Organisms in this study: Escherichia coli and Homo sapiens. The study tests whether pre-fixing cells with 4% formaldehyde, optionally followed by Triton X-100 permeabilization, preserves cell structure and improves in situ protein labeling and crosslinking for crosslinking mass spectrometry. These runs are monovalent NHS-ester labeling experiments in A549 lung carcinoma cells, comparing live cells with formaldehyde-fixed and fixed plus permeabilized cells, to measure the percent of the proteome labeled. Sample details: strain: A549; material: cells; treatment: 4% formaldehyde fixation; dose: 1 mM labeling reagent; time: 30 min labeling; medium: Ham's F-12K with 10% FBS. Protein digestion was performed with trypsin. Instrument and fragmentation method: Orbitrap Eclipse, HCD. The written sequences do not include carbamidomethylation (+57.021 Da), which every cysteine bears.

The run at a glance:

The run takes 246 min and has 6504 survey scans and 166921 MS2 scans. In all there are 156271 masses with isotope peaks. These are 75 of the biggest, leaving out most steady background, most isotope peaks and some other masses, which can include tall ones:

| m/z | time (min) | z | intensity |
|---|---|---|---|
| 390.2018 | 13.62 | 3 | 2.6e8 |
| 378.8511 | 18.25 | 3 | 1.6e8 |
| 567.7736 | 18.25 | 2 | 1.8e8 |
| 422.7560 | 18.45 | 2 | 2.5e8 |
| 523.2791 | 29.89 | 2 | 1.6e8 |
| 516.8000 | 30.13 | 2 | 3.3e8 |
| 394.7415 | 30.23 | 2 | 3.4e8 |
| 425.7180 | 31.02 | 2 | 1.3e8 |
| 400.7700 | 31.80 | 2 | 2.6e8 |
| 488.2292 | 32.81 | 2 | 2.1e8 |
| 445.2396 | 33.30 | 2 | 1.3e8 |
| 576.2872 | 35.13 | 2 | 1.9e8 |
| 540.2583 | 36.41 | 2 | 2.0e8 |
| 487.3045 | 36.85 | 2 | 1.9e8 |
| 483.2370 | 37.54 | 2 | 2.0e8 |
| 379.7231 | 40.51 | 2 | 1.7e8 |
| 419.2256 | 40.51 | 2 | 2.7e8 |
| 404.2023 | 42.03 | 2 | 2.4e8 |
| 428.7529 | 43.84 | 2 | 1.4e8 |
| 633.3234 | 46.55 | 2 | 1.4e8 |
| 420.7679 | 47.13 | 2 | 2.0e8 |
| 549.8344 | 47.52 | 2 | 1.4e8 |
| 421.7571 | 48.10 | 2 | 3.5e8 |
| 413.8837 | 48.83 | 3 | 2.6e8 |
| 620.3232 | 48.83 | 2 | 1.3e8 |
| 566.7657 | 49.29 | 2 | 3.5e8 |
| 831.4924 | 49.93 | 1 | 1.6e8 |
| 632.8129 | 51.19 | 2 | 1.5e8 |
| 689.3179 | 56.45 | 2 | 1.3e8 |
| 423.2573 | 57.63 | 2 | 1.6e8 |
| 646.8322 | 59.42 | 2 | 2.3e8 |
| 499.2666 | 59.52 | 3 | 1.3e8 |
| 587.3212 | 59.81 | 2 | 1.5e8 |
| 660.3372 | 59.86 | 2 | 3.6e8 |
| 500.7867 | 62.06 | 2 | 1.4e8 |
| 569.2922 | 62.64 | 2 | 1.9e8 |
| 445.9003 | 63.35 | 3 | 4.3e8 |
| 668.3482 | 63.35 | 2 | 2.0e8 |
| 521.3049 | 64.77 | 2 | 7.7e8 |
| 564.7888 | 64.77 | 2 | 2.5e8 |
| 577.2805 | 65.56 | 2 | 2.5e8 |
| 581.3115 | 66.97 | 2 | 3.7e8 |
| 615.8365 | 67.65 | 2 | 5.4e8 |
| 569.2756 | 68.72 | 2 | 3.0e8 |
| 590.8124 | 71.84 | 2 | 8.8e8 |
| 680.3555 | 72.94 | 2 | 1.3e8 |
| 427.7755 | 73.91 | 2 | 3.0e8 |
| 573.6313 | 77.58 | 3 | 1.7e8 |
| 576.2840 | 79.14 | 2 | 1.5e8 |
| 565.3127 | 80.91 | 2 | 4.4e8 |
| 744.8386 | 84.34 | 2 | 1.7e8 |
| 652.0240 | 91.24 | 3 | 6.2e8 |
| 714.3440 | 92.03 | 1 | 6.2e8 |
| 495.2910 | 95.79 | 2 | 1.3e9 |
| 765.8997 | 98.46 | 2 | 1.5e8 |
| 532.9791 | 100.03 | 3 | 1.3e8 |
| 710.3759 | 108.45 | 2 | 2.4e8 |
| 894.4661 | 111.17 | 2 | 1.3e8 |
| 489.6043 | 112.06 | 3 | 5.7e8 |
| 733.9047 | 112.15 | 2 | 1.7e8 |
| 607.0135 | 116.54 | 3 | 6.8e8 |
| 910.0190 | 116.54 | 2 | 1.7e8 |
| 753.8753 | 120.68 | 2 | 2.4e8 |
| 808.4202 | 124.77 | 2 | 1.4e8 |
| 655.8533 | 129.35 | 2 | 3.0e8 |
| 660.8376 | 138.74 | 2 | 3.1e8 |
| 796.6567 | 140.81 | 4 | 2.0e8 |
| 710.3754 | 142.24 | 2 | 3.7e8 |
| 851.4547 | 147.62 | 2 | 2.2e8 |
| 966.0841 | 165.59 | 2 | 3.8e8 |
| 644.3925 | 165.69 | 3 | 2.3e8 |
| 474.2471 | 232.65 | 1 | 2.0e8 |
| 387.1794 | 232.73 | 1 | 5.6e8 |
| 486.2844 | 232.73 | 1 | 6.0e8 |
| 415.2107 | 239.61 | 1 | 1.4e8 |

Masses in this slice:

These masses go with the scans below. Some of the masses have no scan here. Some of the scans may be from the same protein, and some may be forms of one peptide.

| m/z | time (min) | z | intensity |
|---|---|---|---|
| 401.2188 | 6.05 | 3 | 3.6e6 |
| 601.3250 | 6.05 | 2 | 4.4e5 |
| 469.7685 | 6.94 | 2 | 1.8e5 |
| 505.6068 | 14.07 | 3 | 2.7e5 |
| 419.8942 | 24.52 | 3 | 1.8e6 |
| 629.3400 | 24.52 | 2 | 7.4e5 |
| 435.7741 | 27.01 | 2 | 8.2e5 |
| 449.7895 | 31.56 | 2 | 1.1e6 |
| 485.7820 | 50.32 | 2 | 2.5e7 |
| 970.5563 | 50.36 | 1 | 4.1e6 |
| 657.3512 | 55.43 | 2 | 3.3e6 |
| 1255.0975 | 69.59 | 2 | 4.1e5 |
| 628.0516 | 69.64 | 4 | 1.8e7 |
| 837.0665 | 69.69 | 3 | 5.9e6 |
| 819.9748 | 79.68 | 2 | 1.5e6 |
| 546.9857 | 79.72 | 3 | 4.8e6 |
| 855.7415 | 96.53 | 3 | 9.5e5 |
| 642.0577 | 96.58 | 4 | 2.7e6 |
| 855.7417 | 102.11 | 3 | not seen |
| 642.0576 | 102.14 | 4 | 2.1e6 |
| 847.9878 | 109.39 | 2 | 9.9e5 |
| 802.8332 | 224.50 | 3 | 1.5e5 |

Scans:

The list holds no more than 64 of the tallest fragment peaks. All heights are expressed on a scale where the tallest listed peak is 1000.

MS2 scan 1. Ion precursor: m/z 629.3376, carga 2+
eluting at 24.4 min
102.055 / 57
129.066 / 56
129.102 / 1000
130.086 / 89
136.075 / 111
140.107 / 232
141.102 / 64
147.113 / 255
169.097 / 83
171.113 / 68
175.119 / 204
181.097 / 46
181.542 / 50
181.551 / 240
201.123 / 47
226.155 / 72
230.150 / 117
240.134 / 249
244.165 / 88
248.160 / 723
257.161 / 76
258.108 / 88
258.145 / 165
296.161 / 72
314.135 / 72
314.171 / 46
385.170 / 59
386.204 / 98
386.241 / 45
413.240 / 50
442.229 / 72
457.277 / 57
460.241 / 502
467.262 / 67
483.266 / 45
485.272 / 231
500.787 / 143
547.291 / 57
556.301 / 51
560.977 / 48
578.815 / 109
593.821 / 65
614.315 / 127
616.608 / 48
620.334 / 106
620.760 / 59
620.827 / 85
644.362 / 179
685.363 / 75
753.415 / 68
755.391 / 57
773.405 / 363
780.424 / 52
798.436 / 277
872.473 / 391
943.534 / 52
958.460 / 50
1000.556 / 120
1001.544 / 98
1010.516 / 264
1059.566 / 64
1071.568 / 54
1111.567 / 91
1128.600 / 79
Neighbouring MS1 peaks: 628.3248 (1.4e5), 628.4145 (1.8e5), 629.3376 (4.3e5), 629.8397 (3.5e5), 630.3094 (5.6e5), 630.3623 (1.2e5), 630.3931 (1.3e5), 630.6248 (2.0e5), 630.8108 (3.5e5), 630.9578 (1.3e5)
Hits:
  AGEKVEK[+56.0262]PDTK - 0.90
Source protein: Large ribosomal subunit protein eL6 (RPL6, Q02878)
Peak labels: y1 (147.113), y2 (248.160), y4 (460.241), y5 (644.362), y6 (773.405), y7 (872.473), y8^2+ (500.787), y10^2+ (593.821), b2 (129.066), b3 (258.108), b4 (386.204), b5 (485.272), b6 (614.315), b7 (798.436), b9 (1010.516), b10 (1111.567), y1-H2O (129.102), y1-NH3 (130.086), y2-H2O (230.150), y4-H2O (442.229), y5-NH3^2+ (314.171), y6-H2O (755.391), y9-H2O^2+ (556.301), b5-H2O (467.262), b7-H2O (780.424), a5 (457.277), prec-H2O^2+ (620.334), prec-NH3^2+ (620.827), internal EK-H2O (240.134), internal EK (258.145), internal PDT (314.135), internal VEK[+56.0262] (413.240), E immonium (102.055)

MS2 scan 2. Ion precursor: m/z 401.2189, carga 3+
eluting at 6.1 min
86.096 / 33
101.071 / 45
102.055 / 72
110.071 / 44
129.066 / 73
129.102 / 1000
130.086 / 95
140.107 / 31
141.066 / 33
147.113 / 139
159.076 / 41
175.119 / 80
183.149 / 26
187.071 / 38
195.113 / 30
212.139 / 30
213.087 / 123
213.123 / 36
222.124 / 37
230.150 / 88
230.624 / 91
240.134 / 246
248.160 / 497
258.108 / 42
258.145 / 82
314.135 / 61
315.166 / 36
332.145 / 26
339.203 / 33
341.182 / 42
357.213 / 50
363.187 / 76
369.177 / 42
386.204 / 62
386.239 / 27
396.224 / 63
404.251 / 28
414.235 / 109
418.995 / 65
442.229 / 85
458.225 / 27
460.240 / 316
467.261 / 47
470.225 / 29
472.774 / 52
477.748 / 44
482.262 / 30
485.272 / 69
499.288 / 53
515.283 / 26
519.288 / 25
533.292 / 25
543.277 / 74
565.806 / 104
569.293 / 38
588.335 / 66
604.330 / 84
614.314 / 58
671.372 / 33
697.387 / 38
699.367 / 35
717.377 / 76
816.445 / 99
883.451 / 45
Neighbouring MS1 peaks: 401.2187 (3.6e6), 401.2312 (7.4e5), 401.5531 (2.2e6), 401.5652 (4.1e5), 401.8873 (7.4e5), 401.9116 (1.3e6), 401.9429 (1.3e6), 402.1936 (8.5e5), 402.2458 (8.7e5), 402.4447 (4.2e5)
Against scan 1, the neutral mass is about 56.03 Da lighter. Recurring here: that scan's b2, b3, b4, b5, b6, y1, y2 and y4. Shifted by that mass, divided by the ion's charge: that scan's y5 to 588.335, y6 to 717.377, y7 to 816.445, y8^2+ to 472.774, y10^2+ to 565.806.
Hits:
  AGEKVEKPDTK - 0.99
Source protein: Large ribosomal subunit protein eL6 (RPL6, Q02878)
Peak labels: y1 (147.113), y2 (248.160), y3 (363.187), y4 (460.240), y4^2+ (230.624), y5 (588.335), y6 (717.377), y7 (816.445), y8^2+ (472.774), y10^2+ (565.806), b2 (129.066), b3 (258.108), b4 (386.204), b5 (485.272), b6 (614.314), b9^2+ (477.748), y1-H2O (129.102), y1-NH3 (130.086), y2-H2O (230.150), y4-H2O (442.229), y6-H2O (699.367), b4-NH3 (369.177), b5-H2O (467.261), a2 (101.071), internal GE-CO (159.076), internal GE (187.071), internal PD (213.087), internal EK-H2O (240.134), internal EK (258.145), internal PDT (314.135), internal GEK (315.166), internal EKV-H2O (339.203), internal KPD (341.182), internal EKV (357.213), internal GEKV (414.235), internal EKPD (470.225), E immonium (102.055)
Probable co-eluting peptide: KQEIVAEKEK, charge 3, m/z 401.23; its peaks: y3 (404.251), b4 (499.288), y4 (533.292), y5 (604.330)

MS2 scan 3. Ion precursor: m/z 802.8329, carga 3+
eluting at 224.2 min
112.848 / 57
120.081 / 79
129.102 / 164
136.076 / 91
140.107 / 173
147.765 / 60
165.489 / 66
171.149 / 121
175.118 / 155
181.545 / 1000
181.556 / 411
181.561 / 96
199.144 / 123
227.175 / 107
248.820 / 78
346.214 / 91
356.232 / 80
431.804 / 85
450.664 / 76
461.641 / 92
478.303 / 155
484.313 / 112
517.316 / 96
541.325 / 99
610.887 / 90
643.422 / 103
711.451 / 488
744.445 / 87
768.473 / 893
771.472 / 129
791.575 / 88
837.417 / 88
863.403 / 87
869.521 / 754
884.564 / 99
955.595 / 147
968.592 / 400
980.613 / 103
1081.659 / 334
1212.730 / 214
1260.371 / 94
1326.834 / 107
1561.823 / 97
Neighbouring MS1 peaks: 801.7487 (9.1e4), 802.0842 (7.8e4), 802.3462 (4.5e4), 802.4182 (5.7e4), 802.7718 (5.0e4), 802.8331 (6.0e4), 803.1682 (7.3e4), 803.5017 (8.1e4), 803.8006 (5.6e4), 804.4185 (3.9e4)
Hits:
  VVFLK[+56.0262]QLASGLLLVTGPLVLNR - 0.85
Source protein: Large ribosomal subunit protein eL6 (RPL6, Q02878)
Peak labels: y1 (175.118), y6 (711.451), y6^2+ (356.232), y7 (768.473), y8 (869.521), y9 (968.592), y10 (1081.659), b2 (199.144), b3 (346.214), b5 (643.422), b6 (771.472), b7 (884.564), b8 (955.595), b8^2+ (478.303), b11 (1212.730), b10-H2O^2+ (541.325), a2 (171.149), internal LL (227.175), F immonium (120.081)

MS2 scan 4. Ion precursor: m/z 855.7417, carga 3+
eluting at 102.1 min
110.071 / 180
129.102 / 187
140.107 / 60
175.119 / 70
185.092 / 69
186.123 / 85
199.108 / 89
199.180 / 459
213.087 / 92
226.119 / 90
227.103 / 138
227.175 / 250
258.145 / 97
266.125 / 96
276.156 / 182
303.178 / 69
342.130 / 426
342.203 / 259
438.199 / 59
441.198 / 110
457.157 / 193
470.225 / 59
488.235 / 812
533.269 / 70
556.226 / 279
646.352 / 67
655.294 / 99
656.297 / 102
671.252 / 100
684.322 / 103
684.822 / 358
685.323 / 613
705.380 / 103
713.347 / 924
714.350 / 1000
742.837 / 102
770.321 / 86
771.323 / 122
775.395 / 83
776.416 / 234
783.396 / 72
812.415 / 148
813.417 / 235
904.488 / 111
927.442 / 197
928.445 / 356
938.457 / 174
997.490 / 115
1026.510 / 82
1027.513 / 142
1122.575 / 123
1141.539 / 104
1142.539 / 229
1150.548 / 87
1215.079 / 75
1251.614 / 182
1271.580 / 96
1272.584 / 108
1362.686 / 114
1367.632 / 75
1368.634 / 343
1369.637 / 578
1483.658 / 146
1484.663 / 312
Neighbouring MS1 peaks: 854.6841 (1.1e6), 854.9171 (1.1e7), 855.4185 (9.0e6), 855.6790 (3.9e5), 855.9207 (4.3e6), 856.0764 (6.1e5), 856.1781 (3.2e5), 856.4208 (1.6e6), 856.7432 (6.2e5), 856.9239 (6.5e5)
Hits:
  HQEGEIFDTEKEK[+56.0262]YEITEQR - 0.40
Source protein: Large ribosomal subunit protein eL6 (RPL6, Q02878), if the peptide is right
Peak labels: y1 (175.119), y2 (303.178), y4 (533.269), y5 (646.352), y6 (775.395), y7 (938.457), y8 (1122.575), y9 (1251.614), y18^2+ (1150.548), b2 (266.125), y10-NH3 (1362.686), y14-H2O^2+ (927.442), y18-H2O^2+ (1141.539), H immonium (110.071)

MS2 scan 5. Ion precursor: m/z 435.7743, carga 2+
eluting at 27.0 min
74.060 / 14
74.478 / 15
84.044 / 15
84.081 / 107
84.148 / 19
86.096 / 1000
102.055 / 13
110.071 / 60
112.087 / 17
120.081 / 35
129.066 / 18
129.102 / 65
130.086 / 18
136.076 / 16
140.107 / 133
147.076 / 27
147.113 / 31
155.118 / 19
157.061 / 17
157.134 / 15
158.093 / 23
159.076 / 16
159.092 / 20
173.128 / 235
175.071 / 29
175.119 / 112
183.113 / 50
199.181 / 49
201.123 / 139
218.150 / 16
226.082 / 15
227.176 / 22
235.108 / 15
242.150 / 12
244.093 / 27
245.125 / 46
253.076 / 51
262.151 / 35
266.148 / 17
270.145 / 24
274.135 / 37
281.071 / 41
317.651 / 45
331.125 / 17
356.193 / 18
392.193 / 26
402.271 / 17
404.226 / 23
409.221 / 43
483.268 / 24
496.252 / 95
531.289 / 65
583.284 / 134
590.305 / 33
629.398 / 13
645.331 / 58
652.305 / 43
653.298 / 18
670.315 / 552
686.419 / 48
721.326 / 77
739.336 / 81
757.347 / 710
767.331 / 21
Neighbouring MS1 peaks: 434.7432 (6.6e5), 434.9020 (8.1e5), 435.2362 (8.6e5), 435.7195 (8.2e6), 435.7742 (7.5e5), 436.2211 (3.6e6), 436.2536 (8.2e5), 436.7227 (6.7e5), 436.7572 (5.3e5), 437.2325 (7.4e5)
Hits:
  K[+56.0262]GNLK[+56.0262]AK - 0.75
Source protein: Large ribosomal subunit protein eL6 (RPL6, Q02878), if the peptide is right
Peak labels: y1 (147.113), y2 (218.150), y3 (402.271), y5 (629.398), y6 (686.419), b2 (242.150), b3 (356.193), y1-H2O (129.102), y1-NH3 (130.086), y2-NH3 (201.123), a1 (157.134), K-NH3 immonium (84.081), L/I immonium (86.096)

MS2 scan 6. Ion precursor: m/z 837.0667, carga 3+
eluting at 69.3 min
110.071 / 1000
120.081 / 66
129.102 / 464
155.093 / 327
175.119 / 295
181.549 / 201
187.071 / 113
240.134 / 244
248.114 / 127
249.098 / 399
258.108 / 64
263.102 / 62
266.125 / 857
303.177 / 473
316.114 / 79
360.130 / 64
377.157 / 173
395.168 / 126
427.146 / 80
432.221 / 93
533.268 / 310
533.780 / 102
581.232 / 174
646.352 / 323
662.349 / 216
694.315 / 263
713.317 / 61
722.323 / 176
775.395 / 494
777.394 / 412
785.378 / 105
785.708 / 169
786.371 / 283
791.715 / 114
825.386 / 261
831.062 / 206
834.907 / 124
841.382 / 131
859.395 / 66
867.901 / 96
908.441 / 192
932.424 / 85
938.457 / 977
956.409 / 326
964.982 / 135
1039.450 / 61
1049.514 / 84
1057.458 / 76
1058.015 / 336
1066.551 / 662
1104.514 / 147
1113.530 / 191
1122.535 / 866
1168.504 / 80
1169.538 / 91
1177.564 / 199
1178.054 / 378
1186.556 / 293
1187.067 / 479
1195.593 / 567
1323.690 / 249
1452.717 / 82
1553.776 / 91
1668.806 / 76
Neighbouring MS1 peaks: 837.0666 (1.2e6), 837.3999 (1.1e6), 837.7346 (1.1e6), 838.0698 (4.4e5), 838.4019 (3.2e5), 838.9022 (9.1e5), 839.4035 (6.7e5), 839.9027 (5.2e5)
Hits:
  HQEGEIFDTEKEKYEITEQR - 0.99
Source protein: Large ribosomal subunit protein eL6 (RPL6, Q02878)
Peak labels: y1 (175.119), y2 (303.177), y3 (432.221), y4 (533.268), y5 (646.352), y6 (775.395), y7 (938.457), y8 (1066.551), y8^2+ (533.780), y9 (1195.593), y10 (1323.690), y10^2+ (662.349), y12 (1553.776), y12^2+ (777.394), y13 (1668.806), y13^2+ (834.907), y14^2+ (908.441), y15^2+ (964.982), y17^2+ (1058.015), y18^2+ (1122.535), y19^2+ (1186.556), b2 (266.125), b3 (395.168), b5 (581.232), b6 (694.315), b7 (841.382), b8 (956.409), b9 (1057.458), b12^2+ (722.323), b13^2+ (786.371), b14^2+ (867.901), b15^2+ (932.424), y18-H2O^2+ (1113.530), y19-NH3^2+ (1178.054), b2-H2O (248.114), b2-NH3 (249.098), b3-H2O (377.157), b9-H2O (1039.450), b12-H2O^2+ (713.317), b14-NH3^2+ (859.395), prec-H2O^3+ (831.062), internal EG (187.071), internal QE (258.108), internal FD (263.102), internal EGE (316.114), H immonium (110.071), F immonium (120.081), y19^2+ iso1 (1187.067)

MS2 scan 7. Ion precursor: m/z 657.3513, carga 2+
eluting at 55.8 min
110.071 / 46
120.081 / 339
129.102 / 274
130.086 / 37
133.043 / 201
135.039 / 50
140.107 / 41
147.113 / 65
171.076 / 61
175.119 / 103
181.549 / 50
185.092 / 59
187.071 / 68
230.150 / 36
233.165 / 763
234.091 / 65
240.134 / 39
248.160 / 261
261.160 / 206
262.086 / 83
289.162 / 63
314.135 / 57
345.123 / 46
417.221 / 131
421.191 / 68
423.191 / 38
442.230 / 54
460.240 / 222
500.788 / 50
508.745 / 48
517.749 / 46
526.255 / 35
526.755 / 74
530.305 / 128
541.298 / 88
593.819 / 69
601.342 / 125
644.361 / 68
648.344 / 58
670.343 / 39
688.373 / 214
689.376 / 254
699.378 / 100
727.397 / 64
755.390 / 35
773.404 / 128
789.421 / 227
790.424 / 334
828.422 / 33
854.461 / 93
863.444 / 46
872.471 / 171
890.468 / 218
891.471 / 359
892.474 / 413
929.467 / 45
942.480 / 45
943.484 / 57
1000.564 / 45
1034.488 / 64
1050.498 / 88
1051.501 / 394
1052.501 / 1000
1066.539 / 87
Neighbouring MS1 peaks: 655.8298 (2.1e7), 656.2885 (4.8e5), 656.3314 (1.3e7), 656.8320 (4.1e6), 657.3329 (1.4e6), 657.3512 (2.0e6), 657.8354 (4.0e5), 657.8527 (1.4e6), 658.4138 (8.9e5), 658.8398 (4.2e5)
Hits: unassigned

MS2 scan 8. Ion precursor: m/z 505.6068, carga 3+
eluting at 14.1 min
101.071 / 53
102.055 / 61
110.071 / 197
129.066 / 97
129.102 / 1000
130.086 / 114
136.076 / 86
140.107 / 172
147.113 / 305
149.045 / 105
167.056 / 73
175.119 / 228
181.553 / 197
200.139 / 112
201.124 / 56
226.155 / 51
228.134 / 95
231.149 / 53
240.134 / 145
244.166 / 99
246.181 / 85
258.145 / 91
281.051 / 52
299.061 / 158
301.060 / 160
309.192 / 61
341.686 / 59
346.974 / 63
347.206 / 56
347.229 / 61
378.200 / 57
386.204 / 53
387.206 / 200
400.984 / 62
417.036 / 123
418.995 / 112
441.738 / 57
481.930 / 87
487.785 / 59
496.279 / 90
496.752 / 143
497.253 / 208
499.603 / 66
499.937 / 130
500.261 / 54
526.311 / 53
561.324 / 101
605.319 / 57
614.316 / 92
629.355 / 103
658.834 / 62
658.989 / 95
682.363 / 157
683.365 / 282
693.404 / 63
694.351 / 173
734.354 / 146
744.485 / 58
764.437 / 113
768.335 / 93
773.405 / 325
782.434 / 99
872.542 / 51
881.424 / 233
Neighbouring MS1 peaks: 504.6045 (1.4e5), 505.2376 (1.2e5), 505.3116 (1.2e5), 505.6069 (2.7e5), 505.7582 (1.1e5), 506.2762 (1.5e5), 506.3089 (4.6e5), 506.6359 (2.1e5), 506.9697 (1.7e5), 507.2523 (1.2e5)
Relative to scan 1, this peptide measures about 257.14 Da heavier. Recurring here: that scan's b2, b4, b6 and y1. Moved by the same mass, divided by the ion's charge: scan 1's y8^2+ to 629.355 (y10^2+ here).
Hits:
  AGEKVEKPDTK[+56.0262]EK - 0.90
Source protein: Large ribosomal subunit protein eL6 (RPL6, Q02878)
Peak labels: y1 (147.113), y4 (561.324), y6 (773.405), y6^2+ (387.206), y10^2+ (629.355), y12^3+ (481.930), b2 (129.066), b4 (386.204), b6 (614.316), y1-H2O (129.102), y1-NH3 (130.086), y2-H2O (258.145), y6-H2O^2+ (378.200), a2 (101.071), prec-H2O^3+ (499.603), prec-NH3^3+ (499.937), E immonium (102.055)

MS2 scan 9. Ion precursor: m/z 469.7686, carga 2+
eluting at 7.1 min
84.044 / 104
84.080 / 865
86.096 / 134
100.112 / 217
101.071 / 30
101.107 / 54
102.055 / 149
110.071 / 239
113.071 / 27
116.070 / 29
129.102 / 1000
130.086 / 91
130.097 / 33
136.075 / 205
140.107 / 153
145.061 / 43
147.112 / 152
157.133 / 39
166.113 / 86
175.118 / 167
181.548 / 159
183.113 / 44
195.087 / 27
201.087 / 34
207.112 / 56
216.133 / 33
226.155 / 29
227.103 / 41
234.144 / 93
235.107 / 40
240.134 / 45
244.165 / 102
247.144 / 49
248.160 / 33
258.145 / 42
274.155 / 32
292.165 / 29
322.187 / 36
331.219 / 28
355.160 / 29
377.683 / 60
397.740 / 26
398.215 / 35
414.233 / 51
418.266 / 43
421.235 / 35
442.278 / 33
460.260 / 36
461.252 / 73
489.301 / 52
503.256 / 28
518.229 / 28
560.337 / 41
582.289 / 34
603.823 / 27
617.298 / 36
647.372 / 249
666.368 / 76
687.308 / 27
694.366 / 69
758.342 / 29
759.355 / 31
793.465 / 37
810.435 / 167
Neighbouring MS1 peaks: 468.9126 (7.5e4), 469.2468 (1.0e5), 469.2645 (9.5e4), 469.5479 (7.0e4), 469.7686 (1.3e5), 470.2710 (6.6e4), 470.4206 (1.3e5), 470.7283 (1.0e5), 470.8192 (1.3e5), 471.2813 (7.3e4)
Hits:
  KYSAAK[+56.0262]SK - 0.90
Source protein: Large ribosomal subunit protein eL6 (RPL6, Q02878)
Peak labels: y1 (147.112), y2 (234.144), y3 (418.266), y4 (489.301), y5 (560.337), y6 (647.372), y7 (810.435), b2 (292.165), y1-H2O (129.102), y1-NH3 (130.086), y2-H2O (216.133), b2-H2O (274.155), b5-H2O (503.256), a1 (101.107), prec-NH3^2+ (461.252), internal SAAK[+56.0262] (414.233), K-NH3 immonium (84.080), Y immonium (136.075)

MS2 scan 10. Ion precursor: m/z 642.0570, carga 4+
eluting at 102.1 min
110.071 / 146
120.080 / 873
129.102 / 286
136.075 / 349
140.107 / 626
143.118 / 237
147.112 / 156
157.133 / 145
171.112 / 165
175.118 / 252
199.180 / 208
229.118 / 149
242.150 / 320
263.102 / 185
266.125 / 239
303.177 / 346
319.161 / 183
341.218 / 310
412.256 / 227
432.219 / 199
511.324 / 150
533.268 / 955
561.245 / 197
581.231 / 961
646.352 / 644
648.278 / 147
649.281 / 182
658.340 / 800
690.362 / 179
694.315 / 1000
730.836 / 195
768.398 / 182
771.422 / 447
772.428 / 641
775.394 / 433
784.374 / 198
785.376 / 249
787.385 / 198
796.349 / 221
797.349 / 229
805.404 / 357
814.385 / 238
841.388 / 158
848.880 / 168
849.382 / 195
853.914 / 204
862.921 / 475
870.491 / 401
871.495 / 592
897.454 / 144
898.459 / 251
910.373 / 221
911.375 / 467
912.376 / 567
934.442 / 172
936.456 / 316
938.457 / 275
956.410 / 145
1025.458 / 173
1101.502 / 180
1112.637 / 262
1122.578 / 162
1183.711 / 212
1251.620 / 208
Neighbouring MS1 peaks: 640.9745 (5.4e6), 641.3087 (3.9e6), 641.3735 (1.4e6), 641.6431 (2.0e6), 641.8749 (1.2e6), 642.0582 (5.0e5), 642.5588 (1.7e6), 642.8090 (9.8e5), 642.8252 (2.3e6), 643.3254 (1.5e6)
Relative to scan 6, this peptide measures about 56.02 Da heavier. Shared peaks include that scan's b8, y1, y2, y3, y4, y5, y6 and y7. Moved by the same mass, divided by the ion's charge: that scan's b13^2+ to 814.385, y8 to 1122.578, y9 to 1251.620, y10^2+ to 690.362, y12^2+ to 805.404.
Hits:
  HQEGEIFDTEKEK[+56.0262]YEITEQR - 0.90
Source protein: Large ribosomal subunit protein eL6 (RPL6, Q02878)
Peak labels: y1 (175.118), y2 (303.177), y3 (432.219), y4 (533.268), y5 (646.352), y6 (775.394), y7 (938.457), y8 (1122.578), y9 (1251.620), y10^2+ (690.362), y12^2+ (805.404), y13^2+ (862.921), y14^2+ (936.456), b2 (266.125), b5 (581.231), b6 (694.315), b7 (841.388), b8 (956.410), b13^2+ (814.385), y13-H2O^2+ (853.914), internal FD (263.102), H immonium (110.071), F immonium (120.080), Y immonium (136.075)

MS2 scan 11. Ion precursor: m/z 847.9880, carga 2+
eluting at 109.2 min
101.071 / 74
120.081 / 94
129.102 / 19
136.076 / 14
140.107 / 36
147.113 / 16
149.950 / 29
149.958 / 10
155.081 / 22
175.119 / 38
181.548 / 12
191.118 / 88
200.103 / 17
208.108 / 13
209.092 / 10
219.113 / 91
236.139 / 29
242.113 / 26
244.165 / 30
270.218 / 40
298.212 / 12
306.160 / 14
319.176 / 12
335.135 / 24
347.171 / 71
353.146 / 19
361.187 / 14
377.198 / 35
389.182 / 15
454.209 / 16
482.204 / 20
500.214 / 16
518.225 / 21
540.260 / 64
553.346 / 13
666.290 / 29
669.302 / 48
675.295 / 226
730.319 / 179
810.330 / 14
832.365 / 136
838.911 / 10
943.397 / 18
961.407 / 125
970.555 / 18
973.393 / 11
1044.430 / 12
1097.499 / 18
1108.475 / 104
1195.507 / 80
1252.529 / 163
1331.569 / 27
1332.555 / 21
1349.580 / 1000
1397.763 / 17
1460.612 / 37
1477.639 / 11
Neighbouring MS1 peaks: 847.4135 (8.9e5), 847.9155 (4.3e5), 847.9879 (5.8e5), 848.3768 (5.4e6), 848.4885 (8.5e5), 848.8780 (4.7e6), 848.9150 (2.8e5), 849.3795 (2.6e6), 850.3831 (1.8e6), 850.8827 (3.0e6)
Hits:
  K[+56.0262]IDQK[+56.0262]AVDSQILPK - 0.40
Source protein: Large ribosomal subunit protein eL6 (RPL6, Q02878), if the peptide is right
Peak labels: y1 (147.113), y2 (244.165), y9 (970.555), y12 (1397.763), b2 (298.212), y1-H2O (129.102), a2 (270.218), Q immonium (101.071)

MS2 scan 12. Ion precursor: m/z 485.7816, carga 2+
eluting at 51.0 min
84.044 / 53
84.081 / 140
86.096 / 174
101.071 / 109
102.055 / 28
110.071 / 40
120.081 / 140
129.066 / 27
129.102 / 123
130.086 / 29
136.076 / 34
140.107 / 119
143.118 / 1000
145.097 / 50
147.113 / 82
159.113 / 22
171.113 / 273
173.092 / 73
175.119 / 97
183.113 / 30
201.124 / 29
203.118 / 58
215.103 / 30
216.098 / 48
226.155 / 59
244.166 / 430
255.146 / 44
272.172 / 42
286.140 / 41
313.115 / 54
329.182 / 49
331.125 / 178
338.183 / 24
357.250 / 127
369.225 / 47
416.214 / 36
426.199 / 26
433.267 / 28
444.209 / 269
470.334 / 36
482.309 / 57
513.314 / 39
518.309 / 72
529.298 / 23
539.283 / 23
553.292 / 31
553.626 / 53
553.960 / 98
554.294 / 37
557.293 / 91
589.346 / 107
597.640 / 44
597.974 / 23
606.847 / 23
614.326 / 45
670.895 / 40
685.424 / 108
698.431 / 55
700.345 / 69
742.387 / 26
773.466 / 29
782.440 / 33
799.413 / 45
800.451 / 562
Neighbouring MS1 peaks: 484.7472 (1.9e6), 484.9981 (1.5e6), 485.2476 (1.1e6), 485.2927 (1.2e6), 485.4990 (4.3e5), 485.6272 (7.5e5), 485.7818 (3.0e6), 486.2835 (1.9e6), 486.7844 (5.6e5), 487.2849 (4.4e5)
Hits:
  AVDSQILPK - 0.99
Source protein: Large ribosomal subunit protein eL6 (RPL6, Q02878)
Peak labels: y1 (147.113), y2 (244.166), y3 (357.250), y4 (470.334), y6 (685.424), y7 (800.451), b2 (171.113), b3 (286.140), y1-H2O (129.102), y1-NH3 (130.086), y2-H2O (226.155), y7-H2O (782.440), a2 (143.118), internal VD (215.103), internal SQ (216.098), internal DSQ-H2O (313.115), internal SQI (329.182), internal DSQ (331.125), internal DSQI (444.209), Q-NH3 immonium (84.044), K-NH3 immonium (84.081), L/I immonium (86.096), Q immonium (101.071)

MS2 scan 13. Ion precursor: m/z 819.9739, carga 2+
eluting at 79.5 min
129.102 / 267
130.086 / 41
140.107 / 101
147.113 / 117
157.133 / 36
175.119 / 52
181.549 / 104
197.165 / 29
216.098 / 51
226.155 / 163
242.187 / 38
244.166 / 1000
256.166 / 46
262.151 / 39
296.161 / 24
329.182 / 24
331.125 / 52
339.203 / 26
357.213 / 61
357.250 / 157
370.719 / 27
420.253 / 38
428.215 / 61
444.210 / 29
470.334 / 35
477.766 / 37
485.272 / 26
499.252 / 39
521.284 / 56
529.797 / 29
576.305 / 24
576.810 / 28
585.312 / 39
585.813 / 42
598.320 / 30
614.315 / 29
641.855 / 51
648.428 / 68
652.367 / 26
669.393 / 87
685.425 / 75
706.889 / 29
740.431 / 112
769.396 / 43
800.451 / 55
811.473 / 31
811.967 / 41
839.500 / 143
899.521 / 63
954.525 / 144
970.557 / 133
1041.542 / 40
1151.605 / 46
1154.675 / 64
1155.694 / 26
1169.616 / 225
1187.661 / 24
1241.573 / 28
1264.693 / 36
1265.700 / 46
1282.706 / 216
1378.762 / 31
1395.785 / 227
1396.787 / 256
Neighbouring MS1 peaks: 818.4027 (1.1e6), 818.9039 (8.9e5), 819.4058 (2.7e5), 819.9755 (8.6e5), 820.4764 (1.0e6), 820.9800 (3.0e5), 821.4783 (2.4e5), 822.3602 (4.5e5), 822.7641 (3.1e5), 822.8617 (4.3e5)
Relative to scan 12, this peptide measures about 668.38 Da heavier. Shared peaks include scan 12's y1, y2, y3, y4, y6 and y7. Shifted by that mass: scan 12's b2 to 839.500 (b7 here), b3 to 954.525 (b8 here).
Hits:
  KIDQK[+56.0262]AVDSQILPK - 0.90
Source protein: Large ribosomal subunit protein eL6 (RPL6, Q02878)
Peak labels: y1 (147.113), y2 (244.166), y3 (357.250), y4 (470.334), y6 (685.425), y7 (800.451), y8 (899.521), y9 (970.557), y10 (1154.675), b2 (242.187), b3 (357.213), b4 (485.272), b5 (669.393), b6 (740.431), b7 (839.500), b7^2+ (420.253), b8 (954.525), b8^2+ (477.766), b9^2+ (521.284), b10 (1169.616), b10^2+ (585.312), b11 (1282.706), b11^2+ (641.855), b12 (1395.785), y1-H2O (129.102), y1-NH3 (130.086), y2-H2O (226.155), y11-NH3 (1265.700), b3-H2O (339.203), b5-NH3 (652.367), b10-H2O (1151.605), b10-H2O^2+ (576.305), b11-H2O (1264.693), b12-NH3 (1378.762), internal SQ (216.098), internal K[+56.0262]A (256.166), internal SQI (329.182), internal DSQ (331.125), internal DQK[+56.0262] (428.215), internal DSQI (444.210), internal DQK[+56.0262]A (499.252), b10-H2O^2+ iso1 (576.810), b10^2+ iso1 (585.813), b12 iso1 (1396.787)

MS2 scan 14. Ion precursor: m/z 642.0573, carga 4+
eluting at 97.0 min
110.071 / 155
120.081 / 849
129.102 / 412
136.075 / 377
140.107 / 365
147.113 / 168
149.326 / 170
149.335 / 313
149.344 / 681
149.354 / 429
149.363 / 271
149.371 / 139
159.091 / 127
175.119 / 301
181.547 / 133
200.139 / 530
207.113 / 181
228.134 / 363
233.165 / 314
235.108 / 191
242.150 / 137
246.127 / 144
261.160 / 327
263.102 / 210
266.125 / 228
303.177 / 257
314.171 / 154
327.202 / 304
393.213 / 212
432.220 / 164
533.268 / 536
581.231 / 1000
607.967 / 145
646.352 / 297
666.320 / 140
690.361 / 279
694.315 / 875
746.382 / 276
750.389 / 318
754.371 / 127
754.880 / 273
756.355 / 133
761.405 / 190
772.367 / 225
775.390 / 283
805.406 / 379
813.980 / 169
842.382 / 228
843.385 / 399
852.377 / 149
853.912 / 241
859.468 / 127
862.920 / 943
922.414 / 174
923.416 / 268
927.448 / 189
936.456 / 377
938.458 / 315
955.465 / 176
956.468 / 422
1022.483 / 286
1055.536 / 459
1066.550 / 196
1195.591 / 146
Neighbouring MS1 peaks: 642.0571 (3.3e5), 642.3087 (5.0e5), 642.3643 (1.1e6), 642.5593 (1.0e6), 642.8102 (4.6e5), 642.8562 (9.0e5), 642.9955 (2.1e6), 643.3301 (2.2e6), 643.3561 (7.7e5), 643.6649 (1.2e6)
The same precursor as scan 10, but 5 min earlier. A modification may sit on another residue here, which would move the fragments between the two sites. Recurring here: that scan's y4, y5, y6, y7, y10^2+, y12^2+, y13^2+ and y14^2+.
Hits:
  HQEGEIFDTEK[+56.0262]EKYEITEQR - 0.90
Source protein: Large ribosomal subunit protein eL6 (RPL6, Q02878)
Peak labels: y1 (175.119), y2 (303.177), y3 (432.220), y4 (533.268), y5 (646.352), y6 (775.390), y7 (938.458), y8 (1066.550), y9 (1195.591), y10^2+ (690.361), y11^2+ (754.880), y12^2+ (805.406), y13^2+ (862.920), y14^2+ (936.456), b2 (266.125), b5 (581.231), b6 (694.315), y13-H2O^2+ (853.912), y14-H2O^2+ (927.448), a6 (666.320), internal IF-CO (233.165), internal FD-CO (235.108), internal IF (261.160), internal FD (263.102), internal EK[+56.0262] (314.171), H immonium (110.071), F immonium (120.081), Y immonium (136.075)

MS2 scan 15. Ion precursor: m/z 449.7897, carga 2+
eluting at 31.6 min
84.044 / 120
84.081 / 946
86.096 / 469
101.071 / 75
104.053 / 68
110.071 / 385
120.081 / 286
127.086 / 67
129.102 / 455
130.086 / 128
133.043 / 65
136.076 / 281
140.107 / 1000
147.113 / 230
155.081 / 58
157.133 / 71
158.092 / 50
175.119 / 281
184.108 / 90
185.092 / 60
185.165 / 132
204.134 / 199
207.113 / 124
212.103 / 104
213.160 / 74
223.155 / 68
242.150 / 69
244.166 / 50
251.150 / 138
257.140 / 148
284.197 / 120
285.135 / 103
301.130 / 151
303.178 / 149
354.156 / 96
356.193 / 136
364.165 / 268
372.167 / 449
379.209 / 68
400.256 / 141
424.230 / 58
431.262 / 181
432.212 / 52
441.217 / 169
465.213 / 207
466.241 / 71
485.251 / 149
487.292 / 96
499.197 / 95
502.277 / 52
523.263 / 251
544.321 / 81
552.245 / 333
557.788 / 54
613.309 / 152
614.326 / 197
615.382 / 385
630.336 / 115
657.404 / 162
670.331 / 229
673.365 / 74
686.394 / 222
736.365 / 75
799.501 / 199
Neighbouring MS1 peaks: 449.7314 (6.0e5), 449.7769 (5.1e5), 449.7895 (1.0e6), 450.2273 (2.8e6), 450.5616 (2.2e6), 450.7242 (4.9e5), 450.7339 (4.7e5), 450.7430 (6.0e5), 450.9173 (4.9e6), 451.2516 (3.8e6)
Hits:
  VK[+56.0262]K[+56.0262]GNLK - 0.70
Source protein: Large ribosomal subunit protein eL6 (RPL6, Q02878), if the peptide is right
Peak labels: y1 (147.113), y4 (431.262), y5 (615.382), y6 (799.501), y6^2+ (400.256), b2 (284.197), y1-H2O (129.102), y1-NH3 (130.086), K-NH3 immonium (84.081), L/I immonium (86.096)

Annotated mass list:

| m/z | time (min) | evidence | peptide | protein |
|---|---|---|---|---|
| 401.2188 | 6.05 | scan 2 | AGEKVEKPDTK | RPL6 |
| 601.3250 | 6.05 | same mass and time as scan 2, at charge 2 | AGEKVEKPDTK | RPL6 |
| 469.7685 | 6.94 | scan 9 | KYSAAK[+56.0262]SK | RPL6 |
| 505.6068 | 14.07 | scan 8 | AGEKVEKPDTK[+56.0262]EK | RPL6 |
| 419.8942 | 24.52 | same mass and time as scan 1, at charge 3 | AGEKVEK[+56.0262]PDTK | RPL6 |
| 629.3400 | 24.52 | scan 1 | AGEKVEK[+56.0262]PDTK | RPL6 |
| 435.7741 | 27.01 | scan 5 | K[+56.0262]GNLK[+56.0262]AK (uncertain) | RPL6, if the peptide is right |
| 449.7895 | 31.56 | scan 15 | VK[+56.0262]K[+56.0262]GNLK (uncertain) | RPL6, if the peptide is right |
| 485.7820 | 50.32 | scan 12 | AVDSQILPK | RPL6 |
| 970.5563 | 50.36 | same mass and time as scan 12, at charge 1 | AVDSQILPK | RPL6 |
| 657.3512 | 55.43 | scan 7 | unassigned | - |
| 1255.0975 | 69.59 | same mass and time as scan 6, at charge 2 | HQEGEIFDTEKEKYEITEQR | RPL6 |
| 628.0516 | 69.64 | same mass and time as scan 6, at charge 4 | HQEGEIFDTEKEKYEITEQR | RPL6 |
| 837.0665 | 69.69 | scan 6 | HQEGEIFDTEKEKYEITEQR | RPL6 |
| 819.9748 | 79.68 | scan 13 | KIDQK[+56.0262]AVDSQILPK | RPL6 |
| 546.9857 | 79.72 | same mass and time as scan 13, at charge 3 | KIDQK[+56.0262]AVDSQILPK | RPL6 |
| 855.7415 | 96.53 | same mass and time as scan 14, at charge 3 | HQEGEIFDTEK[+56.0262]EKYEITEQR | RPL6 |
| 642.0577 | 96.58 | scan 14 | HQEGEIFDTEK[+56.0262]EKYEITEQR | RPL6 |
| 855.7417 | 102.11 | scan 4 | HQEGEIFDTEKEK[+56.0262]YEITEQR (only a guess) | RPL6, if the peptide is right |
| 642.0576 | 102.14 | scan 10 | HQEGEIFDTEKEK[+56.0262]YEITEQR | RPL6 |
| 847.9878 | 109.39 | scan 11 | K[+56.0262]IDQK[+56.0262]AVDSQILPK (only a guess) | RPL6, if the peptide is right |
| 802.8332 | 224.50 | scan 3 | VVFLK[+56.0262]QLASGLLLVTGPLVLNR | RPL6 |

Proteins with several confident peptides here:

- Scans 1, 2, 3, 6, 8, 9, 10, 12, 13 and 14: 7 peptides of Large ribosomal subunit protein eL6 (RPL6, Q02878). These scans cover residues 2-14, 72-79, 162-183 and 227-260 of its 288 residues. Scans 4, 5, 11 and 15 may belong here too.